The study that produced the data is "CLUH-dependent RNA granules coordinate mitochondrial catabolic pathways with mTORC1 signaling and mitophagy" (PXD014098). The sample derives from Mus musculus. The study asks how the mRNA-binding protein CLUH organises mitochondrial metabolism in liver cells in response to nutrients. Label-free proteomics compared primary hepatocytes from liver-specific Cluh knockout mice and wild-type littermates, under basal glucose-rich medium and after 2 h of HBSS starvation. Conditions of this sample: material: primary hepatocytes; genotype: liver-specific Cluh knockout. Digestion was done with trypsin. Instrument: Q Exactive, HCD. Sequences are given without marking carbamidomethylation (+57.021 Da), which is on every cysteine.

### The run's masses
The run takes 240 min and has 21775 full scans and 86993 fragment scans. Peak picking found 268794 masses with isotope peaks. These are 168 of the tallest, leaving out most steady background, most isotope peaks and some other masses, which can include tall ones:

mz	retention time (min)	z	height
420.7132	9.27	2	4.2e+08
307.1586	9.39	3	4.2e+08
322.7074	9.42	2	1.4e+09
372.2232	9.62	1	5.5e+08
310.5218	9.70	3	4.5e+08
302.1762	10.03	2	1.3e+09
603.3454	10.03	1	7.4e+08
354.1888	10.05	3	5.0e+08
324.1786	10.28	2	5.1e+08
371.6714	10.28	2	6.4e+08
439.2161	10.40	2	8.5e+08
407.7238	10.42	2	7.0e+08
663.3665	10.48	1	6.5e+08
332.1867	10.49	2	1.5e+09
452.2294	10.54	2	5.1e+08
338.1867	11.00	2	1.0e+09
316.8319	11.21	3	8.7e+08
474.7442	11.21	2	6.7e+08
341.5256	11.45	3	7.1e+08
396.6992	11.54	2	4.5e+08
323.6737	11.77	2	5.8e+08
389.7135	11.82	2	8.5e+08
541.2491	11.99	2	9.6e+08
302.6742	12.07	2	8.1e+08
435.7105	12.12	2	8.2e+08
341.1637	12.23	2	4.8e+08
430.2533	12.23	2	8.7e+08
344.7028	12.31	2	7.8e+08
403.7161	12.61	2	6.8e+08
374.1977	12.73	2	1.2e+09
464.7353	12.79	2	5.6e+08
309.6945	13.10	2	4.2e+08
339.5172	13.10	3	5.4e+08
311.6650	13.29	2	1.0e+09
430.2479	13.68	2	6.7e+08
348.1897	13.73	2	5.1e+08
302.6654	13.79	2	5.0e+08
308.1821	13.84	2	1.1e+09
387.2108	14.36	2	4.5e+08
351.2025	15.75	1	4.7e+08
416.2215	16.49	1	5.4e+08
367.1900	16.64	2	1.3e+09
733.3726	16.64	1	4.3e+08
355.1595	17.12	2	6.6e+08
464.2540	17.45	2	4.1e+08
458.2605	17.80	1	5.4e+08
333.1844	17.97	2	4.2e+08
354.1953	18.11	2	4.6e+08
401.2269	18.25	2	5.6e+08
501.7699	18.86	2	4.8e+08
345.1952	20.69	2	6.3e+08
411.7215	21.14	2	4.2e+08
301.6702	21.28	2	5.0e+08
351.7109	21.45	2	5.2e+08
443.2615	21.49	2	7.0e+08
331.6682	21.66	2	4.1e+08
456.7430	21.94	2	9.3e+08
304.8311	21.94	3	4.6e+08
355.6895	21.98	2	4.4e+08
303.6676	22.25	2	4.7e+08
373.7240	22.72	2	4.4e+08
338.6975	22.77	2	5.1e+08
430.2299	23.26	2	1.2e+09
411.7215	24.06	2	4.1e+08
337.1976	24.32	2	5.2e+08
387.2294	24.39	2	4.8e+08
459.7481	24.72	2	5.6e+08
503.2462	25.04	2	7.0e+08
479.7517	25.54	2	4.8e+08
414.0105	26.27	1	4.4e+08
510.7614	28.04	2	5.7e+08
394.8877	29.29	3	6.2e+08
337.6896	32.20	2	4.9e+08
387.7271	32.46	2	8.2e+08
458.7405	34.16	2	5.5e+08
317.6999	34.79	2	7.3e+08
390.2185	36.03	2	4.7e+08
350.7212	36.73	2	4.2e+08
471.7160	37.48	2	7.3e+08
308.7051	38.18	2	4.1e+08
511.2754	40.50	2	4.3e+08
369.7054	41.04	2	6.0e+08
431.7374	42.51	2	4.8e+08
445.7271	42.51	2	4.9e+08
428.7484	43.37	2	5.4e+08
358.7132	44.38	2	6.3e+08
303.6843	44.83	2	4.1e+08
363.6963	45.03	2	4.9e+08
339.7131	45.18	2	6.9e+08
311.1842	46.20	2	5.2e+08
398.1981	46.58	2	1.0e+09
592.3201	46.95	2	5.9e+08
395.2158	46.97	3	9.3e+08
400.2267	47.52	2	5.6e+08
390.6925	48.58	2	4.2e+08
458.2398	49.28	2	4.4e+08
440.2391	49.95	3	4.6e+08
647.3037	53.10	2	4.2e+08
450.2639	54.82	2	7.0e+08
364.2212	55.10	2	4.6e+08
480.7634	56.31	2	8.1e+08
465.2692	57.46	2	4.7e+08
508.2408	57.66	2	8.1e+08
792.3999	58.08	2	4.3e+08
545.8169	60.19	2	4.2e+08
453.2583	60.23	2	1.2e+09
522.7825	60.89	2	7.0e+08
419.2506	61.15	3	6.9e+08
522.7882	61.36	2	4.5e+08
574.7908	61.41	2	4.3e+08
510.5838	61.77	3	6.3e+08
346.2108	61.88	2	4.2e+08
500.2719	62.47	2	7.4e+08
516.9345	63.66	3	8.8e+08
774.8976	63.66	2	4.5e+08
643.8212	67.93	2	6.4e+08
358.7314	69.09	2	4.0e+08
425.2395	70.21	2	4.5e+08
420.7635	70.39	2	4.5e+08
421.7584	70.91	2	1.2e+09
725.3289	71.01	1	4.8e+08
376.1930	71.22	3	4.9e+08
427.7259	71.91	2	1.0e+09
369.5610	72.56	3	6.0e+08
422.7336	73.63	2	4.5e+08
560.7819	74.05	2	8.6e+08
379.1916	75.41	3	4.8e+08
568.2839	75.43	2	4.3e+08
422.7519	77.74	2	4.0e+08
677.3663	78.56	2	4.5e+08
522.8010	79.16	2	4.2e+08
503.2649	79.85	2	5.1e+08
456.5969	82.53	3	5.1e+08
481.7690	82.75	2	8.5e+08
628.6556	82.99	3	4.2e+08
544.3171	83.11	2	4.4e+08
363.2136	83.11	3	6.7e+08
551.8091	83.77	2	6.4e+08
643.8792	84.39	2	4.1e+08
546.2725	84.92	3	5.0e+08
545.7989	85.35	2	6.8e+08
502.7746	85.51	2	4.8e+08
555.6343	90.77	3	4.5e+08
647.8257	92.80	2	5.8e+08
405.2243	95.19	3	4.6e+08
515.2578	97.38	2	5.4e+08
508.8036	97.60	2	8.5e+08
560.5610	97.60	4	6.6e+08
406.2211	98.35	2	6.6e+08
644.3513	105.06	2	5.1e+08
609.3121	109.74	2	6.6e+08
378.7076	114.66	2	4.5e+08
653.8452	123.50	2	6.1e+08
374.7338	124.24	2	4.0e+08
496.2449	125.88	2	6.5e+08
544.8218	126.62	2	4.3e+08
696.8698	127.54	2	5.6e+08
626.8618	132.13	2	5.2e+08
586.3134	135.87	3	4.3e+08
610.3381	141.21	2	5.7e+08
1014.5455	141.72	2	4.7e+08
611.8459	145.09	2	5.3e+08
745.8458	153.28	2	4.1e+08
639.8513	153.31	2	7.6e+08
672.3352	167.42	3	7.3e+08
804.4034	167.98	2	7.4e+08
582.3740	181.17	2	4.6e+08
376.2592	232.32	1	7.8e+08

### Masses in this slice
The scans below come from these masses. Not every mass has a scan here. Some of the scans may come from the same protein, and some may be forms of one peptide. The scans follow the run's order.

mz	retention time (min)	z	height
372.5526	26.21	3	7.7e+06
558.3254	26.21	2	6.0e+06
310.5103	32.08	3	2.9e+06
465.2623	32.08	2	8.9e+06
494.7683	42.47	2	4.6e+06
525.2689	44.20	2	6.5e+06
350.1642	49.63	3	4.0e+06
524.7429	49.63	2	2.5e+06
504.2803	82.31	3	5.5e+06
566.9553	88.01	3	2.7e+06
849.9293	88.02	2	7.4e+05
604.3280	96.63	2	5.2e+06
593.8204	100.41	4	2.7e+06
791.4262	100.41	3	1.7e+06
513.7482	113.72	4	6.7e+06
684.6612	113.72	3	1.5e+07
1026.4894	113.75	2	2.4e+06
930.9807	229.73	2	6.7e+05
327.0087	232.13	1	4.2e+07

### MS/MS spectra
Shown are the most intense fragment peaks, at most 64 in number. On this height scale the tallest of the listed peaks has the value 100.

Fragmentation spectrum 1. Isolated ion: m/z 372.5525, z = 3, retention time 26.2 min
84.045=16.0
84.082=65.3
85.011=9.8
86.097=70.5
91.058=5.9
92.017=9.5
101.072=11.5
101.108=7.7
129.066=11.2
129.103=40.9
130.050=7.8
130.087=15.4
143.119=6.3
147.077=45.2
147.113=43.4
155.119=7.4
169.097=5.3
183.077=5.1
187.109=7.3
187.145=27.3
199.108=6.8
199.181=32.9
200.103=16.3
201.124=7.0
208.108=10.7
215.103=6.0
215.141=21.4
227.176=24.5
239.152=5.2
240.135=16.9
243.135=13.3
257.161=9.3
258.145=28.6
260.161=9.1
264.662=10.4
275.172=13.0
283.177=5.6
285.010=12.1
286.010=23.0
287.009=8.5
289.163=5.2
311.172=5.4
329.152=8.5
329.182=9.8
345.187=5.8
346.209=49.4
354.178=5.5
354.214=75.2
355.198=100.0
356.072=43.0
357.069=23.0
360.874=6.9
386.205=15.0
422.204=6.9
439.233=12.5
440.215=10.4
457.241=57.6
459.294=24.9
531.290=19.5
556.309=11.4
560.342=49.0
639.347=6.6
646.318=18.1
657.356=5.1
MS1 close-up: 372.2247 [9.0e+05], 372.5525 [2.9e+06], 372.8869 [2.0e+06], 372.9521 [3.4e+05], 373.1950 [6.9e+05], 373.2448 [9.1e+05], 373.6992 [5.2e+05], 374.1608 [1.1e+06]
Peptide call: KEQAVTLAQK
How sure: 0.99
Other candidates: none
Fragment matches:
- y1+ +K, 147.113
- y2+ +Q, 275.172
- y3+ +A, 346.209
- y4+ +L, 459.294
- y5+ +T, 560.342
- b2+ +KE, 258.145
- b3+ +Q, 386.205
- b4+ +A, 457.241
- b5+ +V, 556.309
- b6+ +T, 657.356
- b6++, 329.182
- y1-H2O+, 129.103
- y1-NH3+, 130.087
- y2-H2O+, 257.161
- b2-H2O+, 240.135
- b4-H2O+, 439.233
- b4-NH3+, 440.215
- b6-H2O+, 639.347
- a1+, 101.108
- E-H2O immonium, 84.045
- K-NH3 immonium, 84.082
- L/I immonium, 86.097
- Q immonium, 101.072

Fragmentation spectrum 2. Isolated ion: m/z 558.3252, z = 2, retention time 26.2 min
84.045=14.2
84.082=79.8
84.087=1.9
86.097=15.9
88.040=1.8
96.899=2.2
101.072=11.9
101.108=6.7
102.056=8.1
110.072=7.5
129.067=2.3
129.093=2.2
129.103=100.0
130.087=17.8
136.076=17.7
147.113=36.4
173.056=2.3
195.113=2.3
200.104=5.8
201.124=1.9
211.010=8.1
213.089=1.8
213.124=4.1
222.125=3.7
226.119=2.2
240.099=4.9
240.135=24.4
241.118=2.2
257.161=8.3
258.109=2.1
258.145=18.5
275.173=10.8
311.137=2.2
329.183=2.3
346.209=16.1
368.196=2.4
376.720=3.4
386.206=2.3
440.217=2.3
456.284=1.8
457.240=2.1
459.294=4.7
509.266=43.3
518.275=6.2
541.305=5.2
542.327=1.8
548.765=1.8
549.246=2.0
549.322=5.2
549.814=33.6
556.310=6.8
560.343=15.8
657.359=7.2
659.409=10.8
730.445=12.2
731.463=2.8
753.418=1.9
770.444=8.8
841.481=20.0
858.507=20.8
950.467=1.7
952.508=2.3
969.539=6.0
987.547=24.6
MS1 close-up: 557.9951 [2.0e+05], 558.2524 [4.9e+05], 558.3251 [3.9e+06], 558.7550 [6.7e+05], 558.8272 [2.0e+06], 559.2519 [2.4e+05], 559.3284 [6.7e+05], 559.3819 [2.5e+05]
Same neutral mass as scan 1, at another charge and at about the same time. Shared peaks include scan 1's b5+, b6+, b6++, y1+, y2+, y3+, y4+ and y5+.
Peptide call: KEQAVTLAQK
How sure: 0.99
Other candidates: none
Fragment matches:
- y1+ +K, 147.113
- y2+ +Q, 275.173
- y3+ +A, 346.209
- y4+ +L, 459.294
- y5+ +T, 560.343
- y6+ +V, 659.409
- y7+ +A, 730.445
- y8+ +Q, 858.507
- y9+ +E, 987.547
- b2+ +KE, 258.145
- b3+ +Q, 386.206
- b4+ +A, 457.240
- b5+ +V, 556.310
- b6+ +T, 657.359
- b6++, 329.183
- b7+ +L, 770.444
- b8+ +A, 841.481
- b9+ +Q, 969.539
- y1-H2O+, 129.103
- y1-NH3+, 130.087
- y2-H2O+, 257.161
- y5-H2O+, 542.327
- b2-H2O+, 240.135
- b2-NH3+, 241.118
- b3-H2O+, 368.196
- b4-NH3+, 440.217
- b7-NH3+, 753.418
- b7-H2O++, 376.720
- b9-NH3+, 952.508
- a1+, 101.108
- parent-H2O++, 549.322
- parent-NH3++, 549.814
- internal-QA, 200.104
- internal-VT, 201.124
- internal-EQ-H2O, 240.099
- internal-EQ, 258.109
- E-H2O immonium, 84.045
- K-NH3 immonium, 84.082
- L/I immonium, 86.097
- Q immonium, 101.072
- E immonium, 102.056

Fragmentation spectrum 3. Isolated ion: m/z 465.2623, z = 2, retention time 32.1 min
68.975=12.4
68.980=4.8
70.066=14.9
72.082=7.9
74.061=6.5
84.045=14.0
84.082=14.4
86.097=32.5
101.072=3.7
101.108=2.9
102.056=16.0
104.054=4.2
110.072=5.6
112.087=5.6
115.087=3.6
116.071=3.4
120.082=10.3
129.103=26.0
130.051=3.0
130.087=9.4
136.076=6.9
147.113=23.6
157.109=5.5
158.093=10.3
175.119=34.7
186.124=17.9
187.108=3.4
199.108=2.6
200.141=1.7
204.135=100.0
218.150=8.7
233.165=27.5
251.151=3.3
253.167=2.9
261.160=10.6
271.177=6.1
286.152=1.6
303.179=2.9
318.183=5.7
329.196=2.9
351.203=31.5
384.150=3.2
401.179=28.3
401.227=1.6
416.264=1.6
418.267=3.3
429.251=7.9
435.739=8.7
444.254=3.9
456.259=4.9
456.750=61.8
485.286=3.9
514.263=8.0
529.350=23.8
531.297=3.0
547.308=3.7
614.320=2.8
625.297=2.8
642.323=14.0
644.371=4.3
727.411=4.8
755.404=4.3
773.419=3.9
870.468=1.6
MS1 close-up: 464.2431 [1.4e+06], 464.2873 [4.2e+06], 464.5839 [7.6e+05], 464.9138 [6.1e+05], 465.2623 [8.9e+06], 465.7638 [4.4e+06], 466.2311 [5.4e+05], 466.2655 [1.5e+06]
Peptide call: REDIQIR
How sure: 0.99
Other candidates: none
Fragment matches:
- y1+ +R, 175.119
- y3+ +QI, 416.264
- y4+ +I, 529.350
- y5+ +D, 644.371
- y6+ +E, 773.419
- b2+ +RE, 286.152
- b3+ +D, 401.179
- b4+ +I, 514.263
- b5+ +Q, 642.323
- b6+ +I, 755.404
- y1-H2O+, 157.109
- y1-NH3+, 158.093
- y2-NH3+, 271.177
- b3-NH3+, 384.150
- b5-NH3+, 625.297
- a6+, 727.411
- parent-H2O++, 456.259
- parent-NH3++, 456.750
- E-H2O immonium, 84.045
- L/I immonium, 86.097
- Q immonium, 101.072
- E immonium, 102.056
- R-NH3 immonium, 112.087

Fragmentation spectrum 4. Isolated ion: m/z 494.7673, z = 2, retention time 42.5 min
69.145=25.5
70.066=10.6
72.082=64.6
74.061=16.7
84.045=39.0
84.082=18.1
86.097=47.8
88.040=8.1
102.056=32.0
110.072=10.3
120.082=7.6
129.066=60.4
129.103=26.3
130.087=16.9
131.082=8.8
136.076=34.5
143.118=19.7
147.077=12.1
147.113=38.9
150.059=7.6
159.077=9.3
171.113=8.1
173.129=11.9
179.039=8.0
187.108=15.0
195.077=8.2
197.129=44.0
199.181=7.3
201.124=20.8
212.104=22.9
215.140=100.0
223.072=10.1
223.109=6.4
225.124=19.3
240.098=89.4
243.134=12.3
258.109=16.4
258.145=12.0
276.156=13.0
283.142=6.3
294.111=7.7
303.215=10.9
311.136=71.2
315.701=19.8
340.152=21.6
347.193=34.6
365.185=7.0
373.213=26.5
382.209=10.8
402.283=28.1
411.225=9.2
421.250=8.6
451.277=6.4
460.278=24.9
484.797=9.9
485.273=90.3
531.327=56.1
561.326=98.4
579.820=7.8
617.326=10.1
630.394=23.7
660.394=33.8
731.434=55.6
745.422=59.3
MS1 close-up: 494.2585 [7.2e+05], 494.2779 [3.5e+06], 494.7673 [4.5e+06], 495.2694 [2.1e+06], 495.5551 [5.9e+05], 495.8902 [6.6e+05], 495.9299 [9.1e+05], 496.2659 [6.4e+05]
Peptide call: EQAVTLAQ[Deamidated]K
How sure: 0.99
Other candidates: none
Fragment matches:
- y1+ +K, 147.113
- y2+ +Q[Deamidated], 276.156
- y3+ +A, 347.193
- y4+ +L, 460.278
- y5+ +T, 561.326
- y6+ +V, 660.394
- y7+ +A, 731.434
- b2+ +EQ, 258.109
- y1-H2O+, 129.103
- y1-NH3+, 130.087
- y2-H2O+, 258.145
- b2-H2O+, 240.098
- b3-H2O+, 311.136
- a1+, 102.056
- V immonium, 72.082
- T immonium, 74.061
- E-H2O immonium, 84.045
- K-NH3 immonium, 84.082
- L/I immonium, 86.097

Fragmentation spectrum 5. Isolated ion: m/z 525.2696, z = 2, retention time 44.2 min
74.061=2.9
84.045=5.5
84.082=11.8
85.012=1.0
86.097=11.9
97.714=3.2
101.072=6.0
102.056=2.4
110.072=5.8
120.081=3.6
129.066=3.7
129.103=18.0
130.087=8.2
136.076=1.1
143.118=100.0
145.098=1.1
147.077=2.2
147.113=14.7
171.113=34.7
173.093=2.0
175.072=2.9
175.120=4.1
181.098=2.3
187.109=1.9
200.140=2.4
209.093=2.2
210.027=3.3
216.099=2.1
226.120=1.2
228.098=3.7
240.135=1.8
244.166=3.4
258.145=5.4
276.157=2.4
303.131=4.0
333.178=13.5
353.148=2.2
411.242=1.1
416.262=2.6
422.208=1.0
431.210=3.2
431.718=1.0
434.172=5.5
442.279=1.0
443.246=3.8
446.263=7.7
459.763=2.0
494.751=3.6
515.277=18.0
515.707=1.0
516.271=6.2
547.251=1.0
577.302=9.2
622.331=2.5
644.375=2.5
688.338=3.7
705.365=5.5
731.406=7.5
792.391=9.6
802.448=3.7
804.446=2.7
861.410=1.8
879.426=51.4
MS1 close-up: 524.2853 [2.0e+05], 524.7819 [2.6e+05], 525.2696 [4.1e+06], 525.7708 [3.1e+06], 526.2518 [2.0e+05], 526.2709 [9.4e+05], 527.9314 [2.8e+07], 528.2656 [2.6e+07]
Peptide call: AVSSQMIGQ[Deamidated]K
How sure: 0.99
Other candidates: none
Fragment matches:
- y1+ +K, 147.113
- y2+ +Q[Deamidated], 276.157
- y3+ +G, 333.178
- y4+ +I, 446.263
- y5+ +M, 577.302
- y6+ +Q, 705.365
- y7+ +S, 792.391
- y8+ +S, 879.426
- b2+ +AV, 171.113
- b3+ +S, 258.145
- y1-H2O+, 129.103
- y1-NH3+, 130.087
- y6-NH3+, 688.338
- y8-H2O+, 861.410
- y8-H2O++, 431.210
- b3-H2O+, 240.135
- a2+, 143.118
- internal-SS-CO, 147.077
- internal-SS, 175.072
- internal-VS, 187.109
- internal-SQ, 216.099
- internal-SSQ, 303.131
- internal-SSQM, 434.172
- Q-NH3 immonium, 84.045
- K-NH3 immonium, 84.082
- L/I immonium, 86.097
- Q immonium, 101.072

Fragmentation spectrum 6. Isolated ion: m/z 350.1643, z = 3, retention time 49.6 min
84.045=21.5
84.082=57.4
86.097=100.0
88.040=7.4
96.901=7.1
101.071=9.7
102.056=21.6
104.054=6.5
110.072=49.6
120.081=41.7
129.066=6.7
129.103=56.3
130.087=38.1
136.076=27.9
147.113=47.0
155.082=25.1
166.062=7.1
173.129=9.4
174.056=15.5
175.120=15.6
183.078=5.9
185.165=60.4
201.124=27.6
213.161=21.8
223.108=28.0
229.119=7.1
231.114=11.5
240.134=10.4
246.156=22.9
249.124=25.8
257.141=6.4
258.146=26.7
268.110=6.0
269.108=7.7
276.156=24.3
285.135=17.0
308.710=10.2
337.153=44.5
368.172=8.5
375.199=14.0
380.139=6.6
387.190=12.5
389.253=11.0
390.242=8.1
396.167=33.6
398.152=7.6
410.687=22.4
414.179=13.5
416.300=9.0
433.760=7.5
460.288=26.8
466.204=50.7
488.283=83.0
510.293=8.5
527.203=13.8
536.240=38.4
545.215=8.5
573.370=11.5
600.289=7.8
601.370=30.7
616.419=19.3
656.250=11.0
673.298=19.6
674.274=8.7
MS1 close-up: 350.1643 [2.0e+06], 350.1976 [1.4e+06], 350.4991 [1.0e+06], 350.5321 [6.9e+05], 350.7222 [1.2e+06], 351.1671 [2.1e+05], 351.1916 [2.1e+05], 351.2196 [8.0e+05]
Peptide call: VEFHMEEK
How sure: 0.99
Other candidates: none
Fragment matches:
- y1+ +K, 147.113
- y2+ +E, 276.156
- y4+ +ME, 536.240
- y5+ +H, 673.298
- y5++, 337.153
- y6++ +F, 410.687
- b2+ +VE, 229.119
- y1-H2O+, 129.103
- y1-NH3+, 130.087
- y2-H2O+, 258.146
- y3-H2O+, 387.190
- y7-H2O++, 466.204
- a2+, 201.124
- internal-HME-H2O, 380.139
- internal-EFH-H2O, 396.167
- internal-HME, 398.152
- internal-EFH, 414.179
- internal-EFHM, 545.215
- E-H2O immonium, 84.045
- K-NH3 immonium, 84.082
- E immonium, 102.056
- M immonium, 104.054
- H immonium, 110.072
- F immonium, 120.081

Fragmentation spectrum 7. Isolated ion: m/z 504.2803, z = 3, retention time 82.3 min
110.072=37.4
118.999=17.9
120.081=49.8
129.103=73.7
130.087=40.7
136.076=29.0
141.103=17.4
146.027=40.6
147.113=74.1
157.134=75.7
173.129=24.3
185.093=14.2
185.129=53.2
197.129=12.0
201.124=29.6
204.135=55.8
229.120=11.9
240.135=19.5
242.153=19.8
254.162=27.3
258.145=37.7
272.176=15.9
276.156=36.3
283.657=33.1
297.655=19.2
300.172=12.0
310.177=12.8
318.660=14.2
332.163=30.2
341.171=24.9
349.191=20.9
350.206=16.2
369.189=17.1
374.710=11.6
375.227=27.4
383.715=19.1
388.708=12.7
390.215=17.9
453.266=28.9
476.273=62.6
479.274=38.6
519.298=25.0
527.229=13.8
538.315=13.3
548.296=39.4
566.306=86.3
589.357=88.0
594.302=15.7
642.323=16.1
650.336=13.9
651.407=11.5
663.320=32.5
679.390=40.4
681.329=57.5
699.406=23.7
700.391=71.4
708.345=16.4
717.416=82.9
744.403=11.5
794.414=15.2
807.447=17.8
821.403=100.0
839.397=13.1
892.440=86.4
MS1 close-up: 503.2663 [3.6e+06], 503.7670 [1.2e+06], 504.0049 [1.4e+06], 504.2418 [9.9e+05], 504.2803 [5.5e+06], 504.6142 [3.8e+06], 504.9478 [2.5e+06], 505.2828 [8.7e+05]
Peptide call: DPRPQSLQLTVEK
How sure: 0.99
Other candidates: none
Fragment matches:
- y1+ +K, 147.113
- y2+ +E, 276.156
- y3+ +V, 375.227
- y4+ +T, 476.273
- y5+ +L, 589.357
- y6+ +Q, 717.416
- b3+ +DPR, 369.189
- b5+ +PQ, 594.302
- b5++, 297.655
- b6+ +S, 681.329
- b6++, 341.171
- b7+ +L, 794.414
- y1-H2O+, 129.103
- y1-NH3+, 130.087
- y2-H2O+, 258.145
- y6-H2O+, 699.406
- y6-NH3+, 700.391
- y6-H2O++, 350.206
- b6-H2O+, 663.320
- b6-H2O++, 332.163
- b7-H2O++, 388.708
- a2+, 185.093
- a5+, 566.306
- internal-PRPQ, 479.274
- internal-PRPQSL, 679.390

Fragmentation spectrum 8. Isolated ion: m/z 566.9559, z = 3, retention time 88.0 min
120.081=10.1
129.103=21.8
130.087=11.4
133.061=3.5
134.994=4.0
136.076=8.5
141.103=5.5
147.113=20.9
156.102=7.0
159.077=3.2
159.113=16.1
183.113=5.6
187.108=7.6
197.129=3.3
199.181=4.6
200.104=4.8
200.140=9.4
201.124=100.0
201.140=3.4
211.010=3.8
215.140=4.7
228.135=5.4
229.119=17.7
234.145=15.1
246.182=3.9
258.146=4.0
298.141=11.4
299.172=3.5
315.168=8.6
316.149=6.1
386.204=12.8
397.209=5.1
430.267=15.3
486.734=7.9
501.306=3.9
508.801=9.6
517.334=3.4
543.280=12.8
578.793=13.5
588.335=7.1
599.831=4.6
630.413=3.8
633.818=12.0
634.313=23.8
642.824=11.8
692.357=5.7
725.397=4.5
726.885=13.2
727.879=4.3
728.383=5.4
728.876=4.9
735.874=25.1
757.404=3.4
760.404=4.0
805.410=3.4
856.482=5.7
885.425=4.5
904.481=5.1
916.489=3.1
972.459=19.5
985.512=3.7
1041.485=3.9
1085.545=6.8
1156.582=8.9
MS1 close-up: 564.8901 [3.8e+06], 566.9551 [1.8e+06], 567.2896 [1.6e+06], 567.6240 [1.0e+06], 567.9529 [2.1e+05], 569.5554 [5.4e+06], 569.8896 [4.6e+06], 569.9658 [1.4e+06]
Peptide call: DISVQAISCHSAPVSK
How sure: 0.99
Other candidates: none
Fragment matches:
- y1+ +K, 147.113
- y2+ +S, 234.145
- y4+ +PV, 430.267
- y5+ +A, 501.306
- y6+ +S, 588.335
- y7+ +H, 725.397
- y8+ +C, 885.425
- y9+ +S, 972.459
- y9++, 486.734
- y10+ +I, 1085.545
- y11+ +A, 1156.582
- y11++, 578.793
- y12++ +Q, 642.824
- y13++ +V, 692.357
- y14++ +S, 735.874
- b2+ +DI, 229.119
- b3+ +S, 316.149
- b5+ +VQ, 543.280
- y1-H2O+, 129.103
- y1-NH3+, 130.087
- y12-H2O++, 633.818
- y12-NH3++, 634.313
- b3-H2O+, 298.141
- b4-H2O+, 397.209
- a2+, 201.124
- internal-SA, 159.077
- internal-SV-CO, 159.113
- internal-SV, 187.108
- internal-PV, 197.129
- internal-QA, 200.104
- internal-VQ-CO, 200.140
- internal-VQ, 228.135
- internal-VQA, 299.172
- internal-SVQ, 315.168
- internal-SVQA, 386.204

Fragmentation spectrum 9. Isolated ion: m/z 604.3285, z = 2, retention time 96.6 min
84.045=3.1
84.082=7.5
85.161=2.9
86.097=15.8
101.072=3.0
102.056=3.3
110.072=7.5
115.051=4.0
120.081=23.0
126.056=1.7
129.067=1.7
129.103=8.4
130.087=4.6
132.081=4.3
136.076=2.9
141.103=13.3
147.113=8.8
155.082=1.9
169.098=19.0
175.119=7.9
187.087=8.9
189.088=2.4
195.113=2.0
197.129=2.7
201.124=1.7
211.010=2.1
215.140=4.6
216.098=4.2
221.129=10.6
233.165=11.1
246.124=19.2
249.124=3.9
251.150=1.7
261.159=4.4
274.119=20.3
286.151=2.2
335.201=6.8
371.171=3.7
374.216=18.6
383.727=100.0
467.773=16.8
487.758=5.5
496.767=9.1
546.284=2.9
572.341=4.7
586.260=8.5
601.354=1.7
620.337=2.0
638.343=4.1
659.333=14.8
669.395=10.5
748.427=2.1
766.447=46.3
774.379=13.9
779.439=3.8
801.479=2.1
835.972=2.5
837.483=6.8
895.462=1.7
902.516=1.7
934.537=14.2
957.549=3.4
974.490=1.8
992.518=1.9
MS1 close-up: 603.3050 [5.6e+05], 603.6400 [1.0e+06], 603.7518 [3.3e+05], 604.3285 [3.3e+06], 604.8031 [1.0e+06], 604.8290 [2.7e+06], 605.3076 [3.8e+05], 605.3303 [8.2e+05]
Peptide call: SWPAPPPVSAAK
How sure: 0.99
Other candidates: none
Fragment matches:
- y1+ +K, 147.113
- y6+, 572.341
- y7+ +P, 669.395
- y7++, 335.201
- y8+ +P, 766.447
- y8++, 383.727
- y9+ +A, 837.483
- y10+ +P, 934.537
- y10++, 467.773
- b2+ +SW, 274.119
- b3+ +P, 371.171
- y1-H2O+, 129.103
- y1-NH3+, 130.087
- y2-NH3+, 201.124
- a2+, 246.124
- internal-PA-CO, 141.103
- internal-PA, 169.098
- internal-PP, 195.113
- internal-PV, 197.129
- K-NH3 immonium, 84.082

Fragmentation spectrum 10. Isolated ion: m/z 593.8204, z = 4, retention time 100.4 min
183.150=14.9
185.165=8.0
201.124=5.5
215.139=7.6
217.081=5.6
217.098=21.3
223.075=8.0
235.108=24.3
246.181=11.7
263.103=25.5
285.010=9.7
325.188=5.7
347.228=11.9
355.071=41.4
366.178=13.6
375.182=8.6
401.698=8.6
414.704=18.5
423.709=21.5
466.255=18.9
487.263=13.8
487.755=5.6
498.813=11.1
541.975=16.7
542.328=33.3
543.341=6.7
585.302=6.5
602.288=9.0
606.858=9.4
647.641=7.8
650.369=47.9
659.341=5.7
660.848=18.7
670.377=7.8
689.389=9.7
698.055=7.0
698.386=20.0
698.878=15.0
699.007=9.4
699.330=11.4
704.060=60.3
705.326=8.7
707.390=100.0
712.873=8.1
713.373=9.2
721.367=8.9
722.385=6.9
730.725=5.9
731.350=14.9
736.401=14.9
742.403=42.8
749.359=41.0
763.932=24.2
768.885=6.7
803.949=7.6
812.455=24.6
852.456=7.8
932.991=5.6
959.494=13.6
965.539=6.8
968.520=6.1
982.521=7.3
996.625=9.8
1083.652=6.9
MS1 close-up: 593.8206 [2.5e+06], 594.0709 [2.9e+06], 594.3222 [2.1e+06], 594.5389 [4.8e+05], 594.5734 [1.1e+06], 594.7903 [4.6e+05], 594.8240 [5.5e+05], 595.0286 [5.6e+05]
Peptide call: FDTGRATPLNSESPVRTPVTVK
How sure: 0.99
Other candidates: none
Fragment matches:
- y2+ +VK, 246.181
- y3+ +T, 347.228
- y9+, 996.625
- y9++, 498.813
- y10+ +S, 1083.652
- y10++, 542.328
- y12++ +SE, 650.369
- y13++ +N, 707.390
- y14++ +L, 763.932
- y15++ +P, 812.455
- y15+++, 541.975
- y19+++, 670.377
- y20+++ +T, 704.060
- y21+++ +D, 742.403
- b2+ +FD, 263.103
- b7+, 749.359
- b7++, 375.182
- b8++ +P, 423.709
- b9+ +L, 959.494
- y4-NH3++, 215.139
- y13-H2O++, 698.386
- y13-NH3++, 698.878
- y15-NH3++, 803.949
- b7-H2O+, 731.350
- b7-H2O++, 366.178
- b8-H2O++, 414.704
- a2+, 235.108
- a7+, 721.367
- internal-VT, 201.124
- internal-DT, 217.081
- internal-PLN, 325.188

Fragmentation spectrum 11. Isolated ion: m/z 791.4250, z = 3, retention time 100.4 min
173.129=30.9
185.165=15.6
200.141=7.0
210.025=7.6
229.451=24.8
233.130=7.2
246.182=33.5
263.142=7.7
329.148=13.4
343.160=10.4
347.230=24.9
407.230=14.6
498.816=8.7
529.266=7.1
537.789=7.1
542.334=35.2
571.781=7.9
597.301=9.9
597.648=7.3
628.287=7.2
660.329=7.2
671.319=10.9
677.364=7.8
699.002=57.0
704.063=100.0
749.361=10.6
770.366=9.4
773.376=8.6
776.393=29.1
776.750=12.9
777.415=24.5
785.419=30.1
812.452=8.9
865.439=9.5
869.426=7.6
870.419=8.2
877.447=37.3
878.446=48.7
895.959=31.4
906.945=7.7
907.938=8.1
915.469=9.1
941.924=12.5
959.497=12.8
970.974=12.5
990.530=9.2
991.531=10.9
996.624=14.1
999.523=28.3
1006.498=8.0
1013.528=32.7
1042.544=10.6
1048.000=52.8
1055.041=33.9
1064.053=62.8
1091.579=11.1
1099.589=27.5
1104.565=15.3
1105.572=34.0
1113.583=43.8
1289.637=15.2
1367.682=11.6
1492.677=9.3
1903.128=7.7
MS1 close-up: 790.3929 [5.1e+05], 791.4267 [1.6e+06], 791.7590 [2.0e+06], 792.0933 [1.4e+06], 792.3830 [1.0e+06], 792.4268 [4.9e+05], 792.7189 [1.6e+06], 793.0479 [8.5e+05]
Same neutral mass as scan 10, at another charge and at about the same time. Recurring here: that scan's b9+, y2+, y3+, y9+, y9++, y10++, y15++ and y20+++.
Peptide call: FDTGRATPLNSESPVRTPVTVK
How sure: 0.90
Other candidates: none
Fragment matches:
- y2+ +VK, 246.182
- y3+ +T, 347.230
- y9+, 996.624
- y9++, 498.816
- y10++ +S, 542.334
- y15++, 812.452
- y20+++, 704.063
- b7+, 749.361
- b9+ +PL, 959.497
- b17++, 915.469
- b19++ +PV, 1013.528
- b20++ +T, 1064.053
- b21++ +V, 1113.583
- b11-H2O++, 571.781
- b17-NH3++, 906.945
- b20-H2O++, 1055.041
- b21-H2O++, 1104.565
- parent-H2O+++, 785.419

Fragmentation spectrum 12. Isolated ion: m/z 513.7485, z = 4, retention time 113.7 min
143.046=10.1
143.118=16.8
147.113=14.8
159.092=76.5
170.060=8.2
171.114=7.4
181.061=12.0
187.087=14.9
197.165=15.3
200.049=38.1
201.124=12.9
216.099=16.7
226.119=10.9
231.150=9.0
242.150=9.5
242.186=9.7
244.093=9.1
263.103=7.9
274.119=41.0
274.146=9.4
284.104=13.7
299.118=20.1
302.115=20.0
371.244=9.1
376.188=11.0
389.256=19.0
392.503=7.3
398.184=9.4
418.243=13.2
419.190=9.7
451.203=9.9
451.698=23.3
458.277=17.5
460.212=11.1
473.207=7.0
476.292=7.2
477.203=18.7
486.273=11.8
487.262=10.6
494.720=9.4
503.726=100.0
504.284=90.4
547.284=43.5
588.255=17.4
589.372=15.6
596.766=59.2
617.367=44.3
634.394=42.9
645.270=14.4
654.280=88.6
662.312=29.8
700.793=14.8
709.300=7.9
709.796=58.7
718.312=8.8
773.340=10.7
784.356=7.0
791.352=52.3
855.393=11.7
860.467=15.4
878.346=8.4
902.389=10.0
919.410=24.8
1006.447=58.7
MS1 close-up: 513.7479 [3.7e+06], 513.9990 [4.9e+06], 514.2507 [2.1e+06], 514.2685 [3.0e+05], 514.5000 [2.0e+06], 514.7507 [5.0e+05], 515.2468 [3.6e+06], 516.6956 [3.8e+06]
Peptide call: KIFDLQDWSQEDERDK
How sure: 0.99
Other candidates: none
Fragment matches:
- y1+ +K, 147.113
- y3+ +RD, 418.243
- y4+ +E, 547.284
- y4++, 274.146
- y5+ +D, 662.312
- y6+ +E, 791.352
- y7+ +Q, 919.410
- y7++, 460.212
- y8+ +S, 1006.447
- y8++, 503.726
- y9++ +W, 596.766
- y9+++, 398.184
- y10++ +D, 654.280
- y11++ +Q, 718.312
- b2+ +KI, 242.186
- b3+ +F, 389.256
- b4+ +D, 504.284
- b5+ +L, 617.367
- y6-H2O+, 773.340
- y7-NH3+, 902.389
- y7-H2O++, 451.203
- y7-NH3++, 451.698
- y8-H2O++, 494.720
- y9-NH3++, 588.255
- y10-H2O++, 645.270
- y11-H2O++, 709.300
- y11-NH3++, 709.796
- b3-H2O+, 371.244
- b4-H2O+, 486.273
- b4-NH3+, 487.262
- a5+, 589.372
- internal-SQ, 216.099
- internal-LQ, 242.150
- internal-QD, 244.093
- internal-FD, 263.103
- internal-WS, 274.119
- internal-DW, 302.115
- internal-IFD, 376.188
- W immonium, 159.092

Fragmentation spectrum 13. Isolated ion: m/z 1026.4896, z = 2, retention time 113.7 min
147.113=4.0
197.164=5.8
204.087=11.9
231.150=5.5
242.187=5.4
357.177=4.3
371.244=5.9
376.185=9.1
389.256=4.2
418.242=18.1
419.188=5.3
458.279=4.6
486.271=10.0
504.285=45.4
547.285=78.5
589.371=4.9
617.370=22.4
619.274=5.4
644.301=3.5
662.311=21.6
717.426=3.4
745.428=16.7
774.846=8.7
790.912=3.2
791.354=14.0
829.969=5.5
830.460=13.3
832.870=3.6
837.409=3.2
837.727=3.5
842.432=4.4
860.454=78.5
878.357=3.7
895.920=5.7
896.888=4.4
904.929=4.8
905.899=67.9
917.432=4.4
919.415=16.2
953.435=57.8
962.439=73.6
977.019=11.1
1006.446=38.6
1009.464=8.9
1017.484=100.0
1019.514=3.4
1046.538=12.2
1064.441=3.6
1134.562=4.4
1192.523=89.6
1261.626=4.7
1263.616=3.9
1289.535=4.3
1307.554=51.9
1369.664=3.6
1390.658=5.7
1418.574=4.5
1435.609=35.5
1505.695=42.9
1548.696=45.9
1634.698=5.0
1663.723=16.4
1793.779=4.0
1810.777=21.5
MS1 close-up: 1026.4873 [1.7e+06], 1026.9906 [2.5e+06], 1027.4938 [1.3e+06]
Same neutral mass as scan 12, in a different charge state and at about the same time. Shared peaks include that scan's b5+, y1+, y3+, y4+, y5+, y6+, y7+ and y8+.
Peptide call: KIFDLQDWSQEDERDK
How sure: 0.99
Other candidates: none
Fragment matches:
- y1+ +K, 147.113
- y3+ +RD, 418.242
- y4+ +E, 547.285
- y5+ +D, 662.311
- y6+ +E, 791.354
- y7+ +Q, 919.415
- y8+ +S, 1006.446
- y9+ +W, 1192.523
- y10+ +D, 1307.554
- y11+ +Q, 1435.609
- y12+ +L, 1548.696
- y12++, 774.846
- y13+ +D, 1663.723
- y14+ +F, 1810.777
- y14++, 905.899
- y15++ +I, 962.439
- b2+ +KI, 242.187
- b3+ +F, 389.256
- b4+ +D, 504.285
- b5+ +L, 617.370
- b6+ +Q, 745.428
- b7+ +D, 860.454
- b8+ +W, 1046.538
- b10+ +SQ, 1261.626
- b11+ +E, 1390.658
- b12+ +D, 1505.695
- b14++ +ER, 895.920
- b15++ +D, 953.435
- y5-H2O+, 644.301
- y10-H2O+, 1289.535
- y11-NH3+, 1418.574
- y14-NH3+, 1793.779
- y14-H2O++, 896.888
- b3-H2O+, 371.244
- b4-H2O+, 486.271
- a5+, 589.371
- parent-H2O++, 1017.484
- internal-DLQ, 357.177
- internal-IFD, 376.185

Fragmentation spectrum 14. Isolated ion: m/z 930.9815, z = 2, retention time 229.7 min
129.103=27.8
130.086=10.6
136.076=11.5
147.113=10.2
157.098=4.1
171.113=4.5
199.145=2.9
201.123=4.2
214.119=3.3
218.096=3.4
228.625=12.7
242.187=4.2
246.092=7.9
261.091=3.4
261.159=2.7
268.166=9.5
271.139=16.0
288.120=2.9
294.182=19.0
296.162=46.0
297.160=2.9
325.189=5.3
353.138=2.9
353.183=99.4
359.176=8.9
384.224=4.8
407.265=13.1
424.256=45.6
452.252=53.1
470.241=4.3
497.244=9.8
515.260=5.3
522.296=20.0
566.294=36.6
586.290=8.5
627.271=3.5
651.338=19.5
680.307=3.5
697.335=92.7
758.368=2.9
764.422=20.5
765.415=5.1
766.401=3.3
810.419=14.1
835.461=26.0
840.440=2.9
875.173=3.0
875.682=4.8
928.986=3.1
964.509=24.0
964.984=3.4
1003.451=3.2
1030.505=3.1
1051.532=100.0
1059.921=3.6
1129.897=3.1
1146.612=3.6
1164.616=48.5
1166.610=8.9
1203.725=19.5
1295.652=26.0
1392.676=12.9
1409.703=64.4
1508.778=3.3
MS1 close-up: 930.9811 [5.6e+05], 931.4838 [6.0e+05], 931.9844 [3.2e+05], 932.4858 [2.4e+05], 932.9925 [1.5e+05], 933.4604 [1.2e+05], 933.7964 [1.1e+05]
Peptide call: [Gln->pyro-Glu]-QALGVNMLSEALEDLFK
How sure: 0.90
Other candidates: none
Fragment matches:
- y1+ +K, 147.113
- y2+ +F, 294.182
- y3+ +L, 407.265
- y4+ +D, 522.296
- y5+ +E, 651.338
- y6+ +L, 764.422
- y7+ +A, 835.461
- y8+ +E, 964.509
- y9+ +S, 1051.532
- y10+ +L, 1164.616
- y11+ +M, 1295.652
- y12+ +N, 1409.703
- y13+ +V, 1508.778
- b3+ +[Gln->pyro-Glu]-QAL, 296.162
- b4+ +G, 353.183
- b5+ +V, 452.252
- b6+ +N, 566.294
- b7+ +M, 697.335
- b8+ +L, 810.419
- y1-H2O+, 129.103
- y1-NH3+, 130.086
- y10-H2O+, 1146.612
- y12-NH3+, 1392.676
- b7-NH3+, 680.307
- a3+, 268.166
- a4+, 325.189
- a5+, 424.256
- internal-GV, 157.098
- internal-LG, 171.113
- internal-LS, 201.123
- internal-VN, 214.119
- internal-NM-CO, 218.096
- internal-NM, 246.092
- internal-LF, 261.159
- internal-GVN, 271.139
- internal-SEA, 288.120
- internal-NML, 359.176
- internal-LGVN, 384.224

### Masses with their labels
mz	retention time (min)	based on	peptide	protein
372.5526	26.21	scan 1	KEQAVTLAQK	Sucla2
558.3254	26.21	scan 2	KEQAVTLAQK	Sucla2
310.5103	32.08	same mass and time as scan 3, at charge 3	REDIQIR	C2cd2
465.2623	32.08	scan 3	REDIQIR	C2cd2
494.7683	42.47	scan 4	EQAVTLAQ[Deamidated]K	Sucla2
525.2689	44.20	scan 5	AVSSQMIGQ[Deamidated]K	Sucla2
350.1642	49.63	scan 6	VEFHMEEK	C2cd2
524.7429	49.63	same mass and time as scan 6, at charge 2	VEFHMEEK	C2cd2
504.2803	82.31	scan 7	DPRPQSLQLTVEK	C2cd2
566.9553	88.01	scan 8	DISVQAISCHSAPVSK	C2cd2
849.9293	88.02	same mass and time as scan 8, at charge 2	DISVQAISCHSAPVSK	C2cd2
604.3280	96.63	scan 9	SWPAPPPVSAAK	C2cd2
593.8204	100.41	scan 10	FDTGRATPLNSESPVRTPVTVK	C2cd2
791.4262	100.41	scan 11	FDTGRATPLNSESPVRTPVTVK	C2cd2
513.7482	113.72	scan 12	KIFDLQDWSQEDERDK	Sucla2
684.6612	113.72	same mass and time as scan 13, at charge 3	KIFDLQDWSQEDERDK	Sucla2
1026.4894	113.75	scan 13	KIFDLQDWSQEDERDK	Sucla2
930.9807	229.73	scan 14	[Gln->pyro-Glu]-QALGVNMLSEALEDLFK	C2cd2
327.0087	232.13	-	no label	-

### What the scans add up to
- Scans 1, 2, 4, 5, 12 and 13: 4 peptides of Succinate--CoA ligase [ADP-forming] subunit beta, mitochondrial (Sucla2, Q9Z2I9). These scans cover residues 130-139, 216-225 and 287-302 of its 463 residues.
- Scans 3, 6, 7, 8, 9, 10, 11 and 14: 7 peptides of C2 domain-containing protein 2 (C2cd2, E9Q3C1). These scans cover residues 97-109, 161-175, 197-213, 387-398, 424-445 and 450-465 of its 696 residues.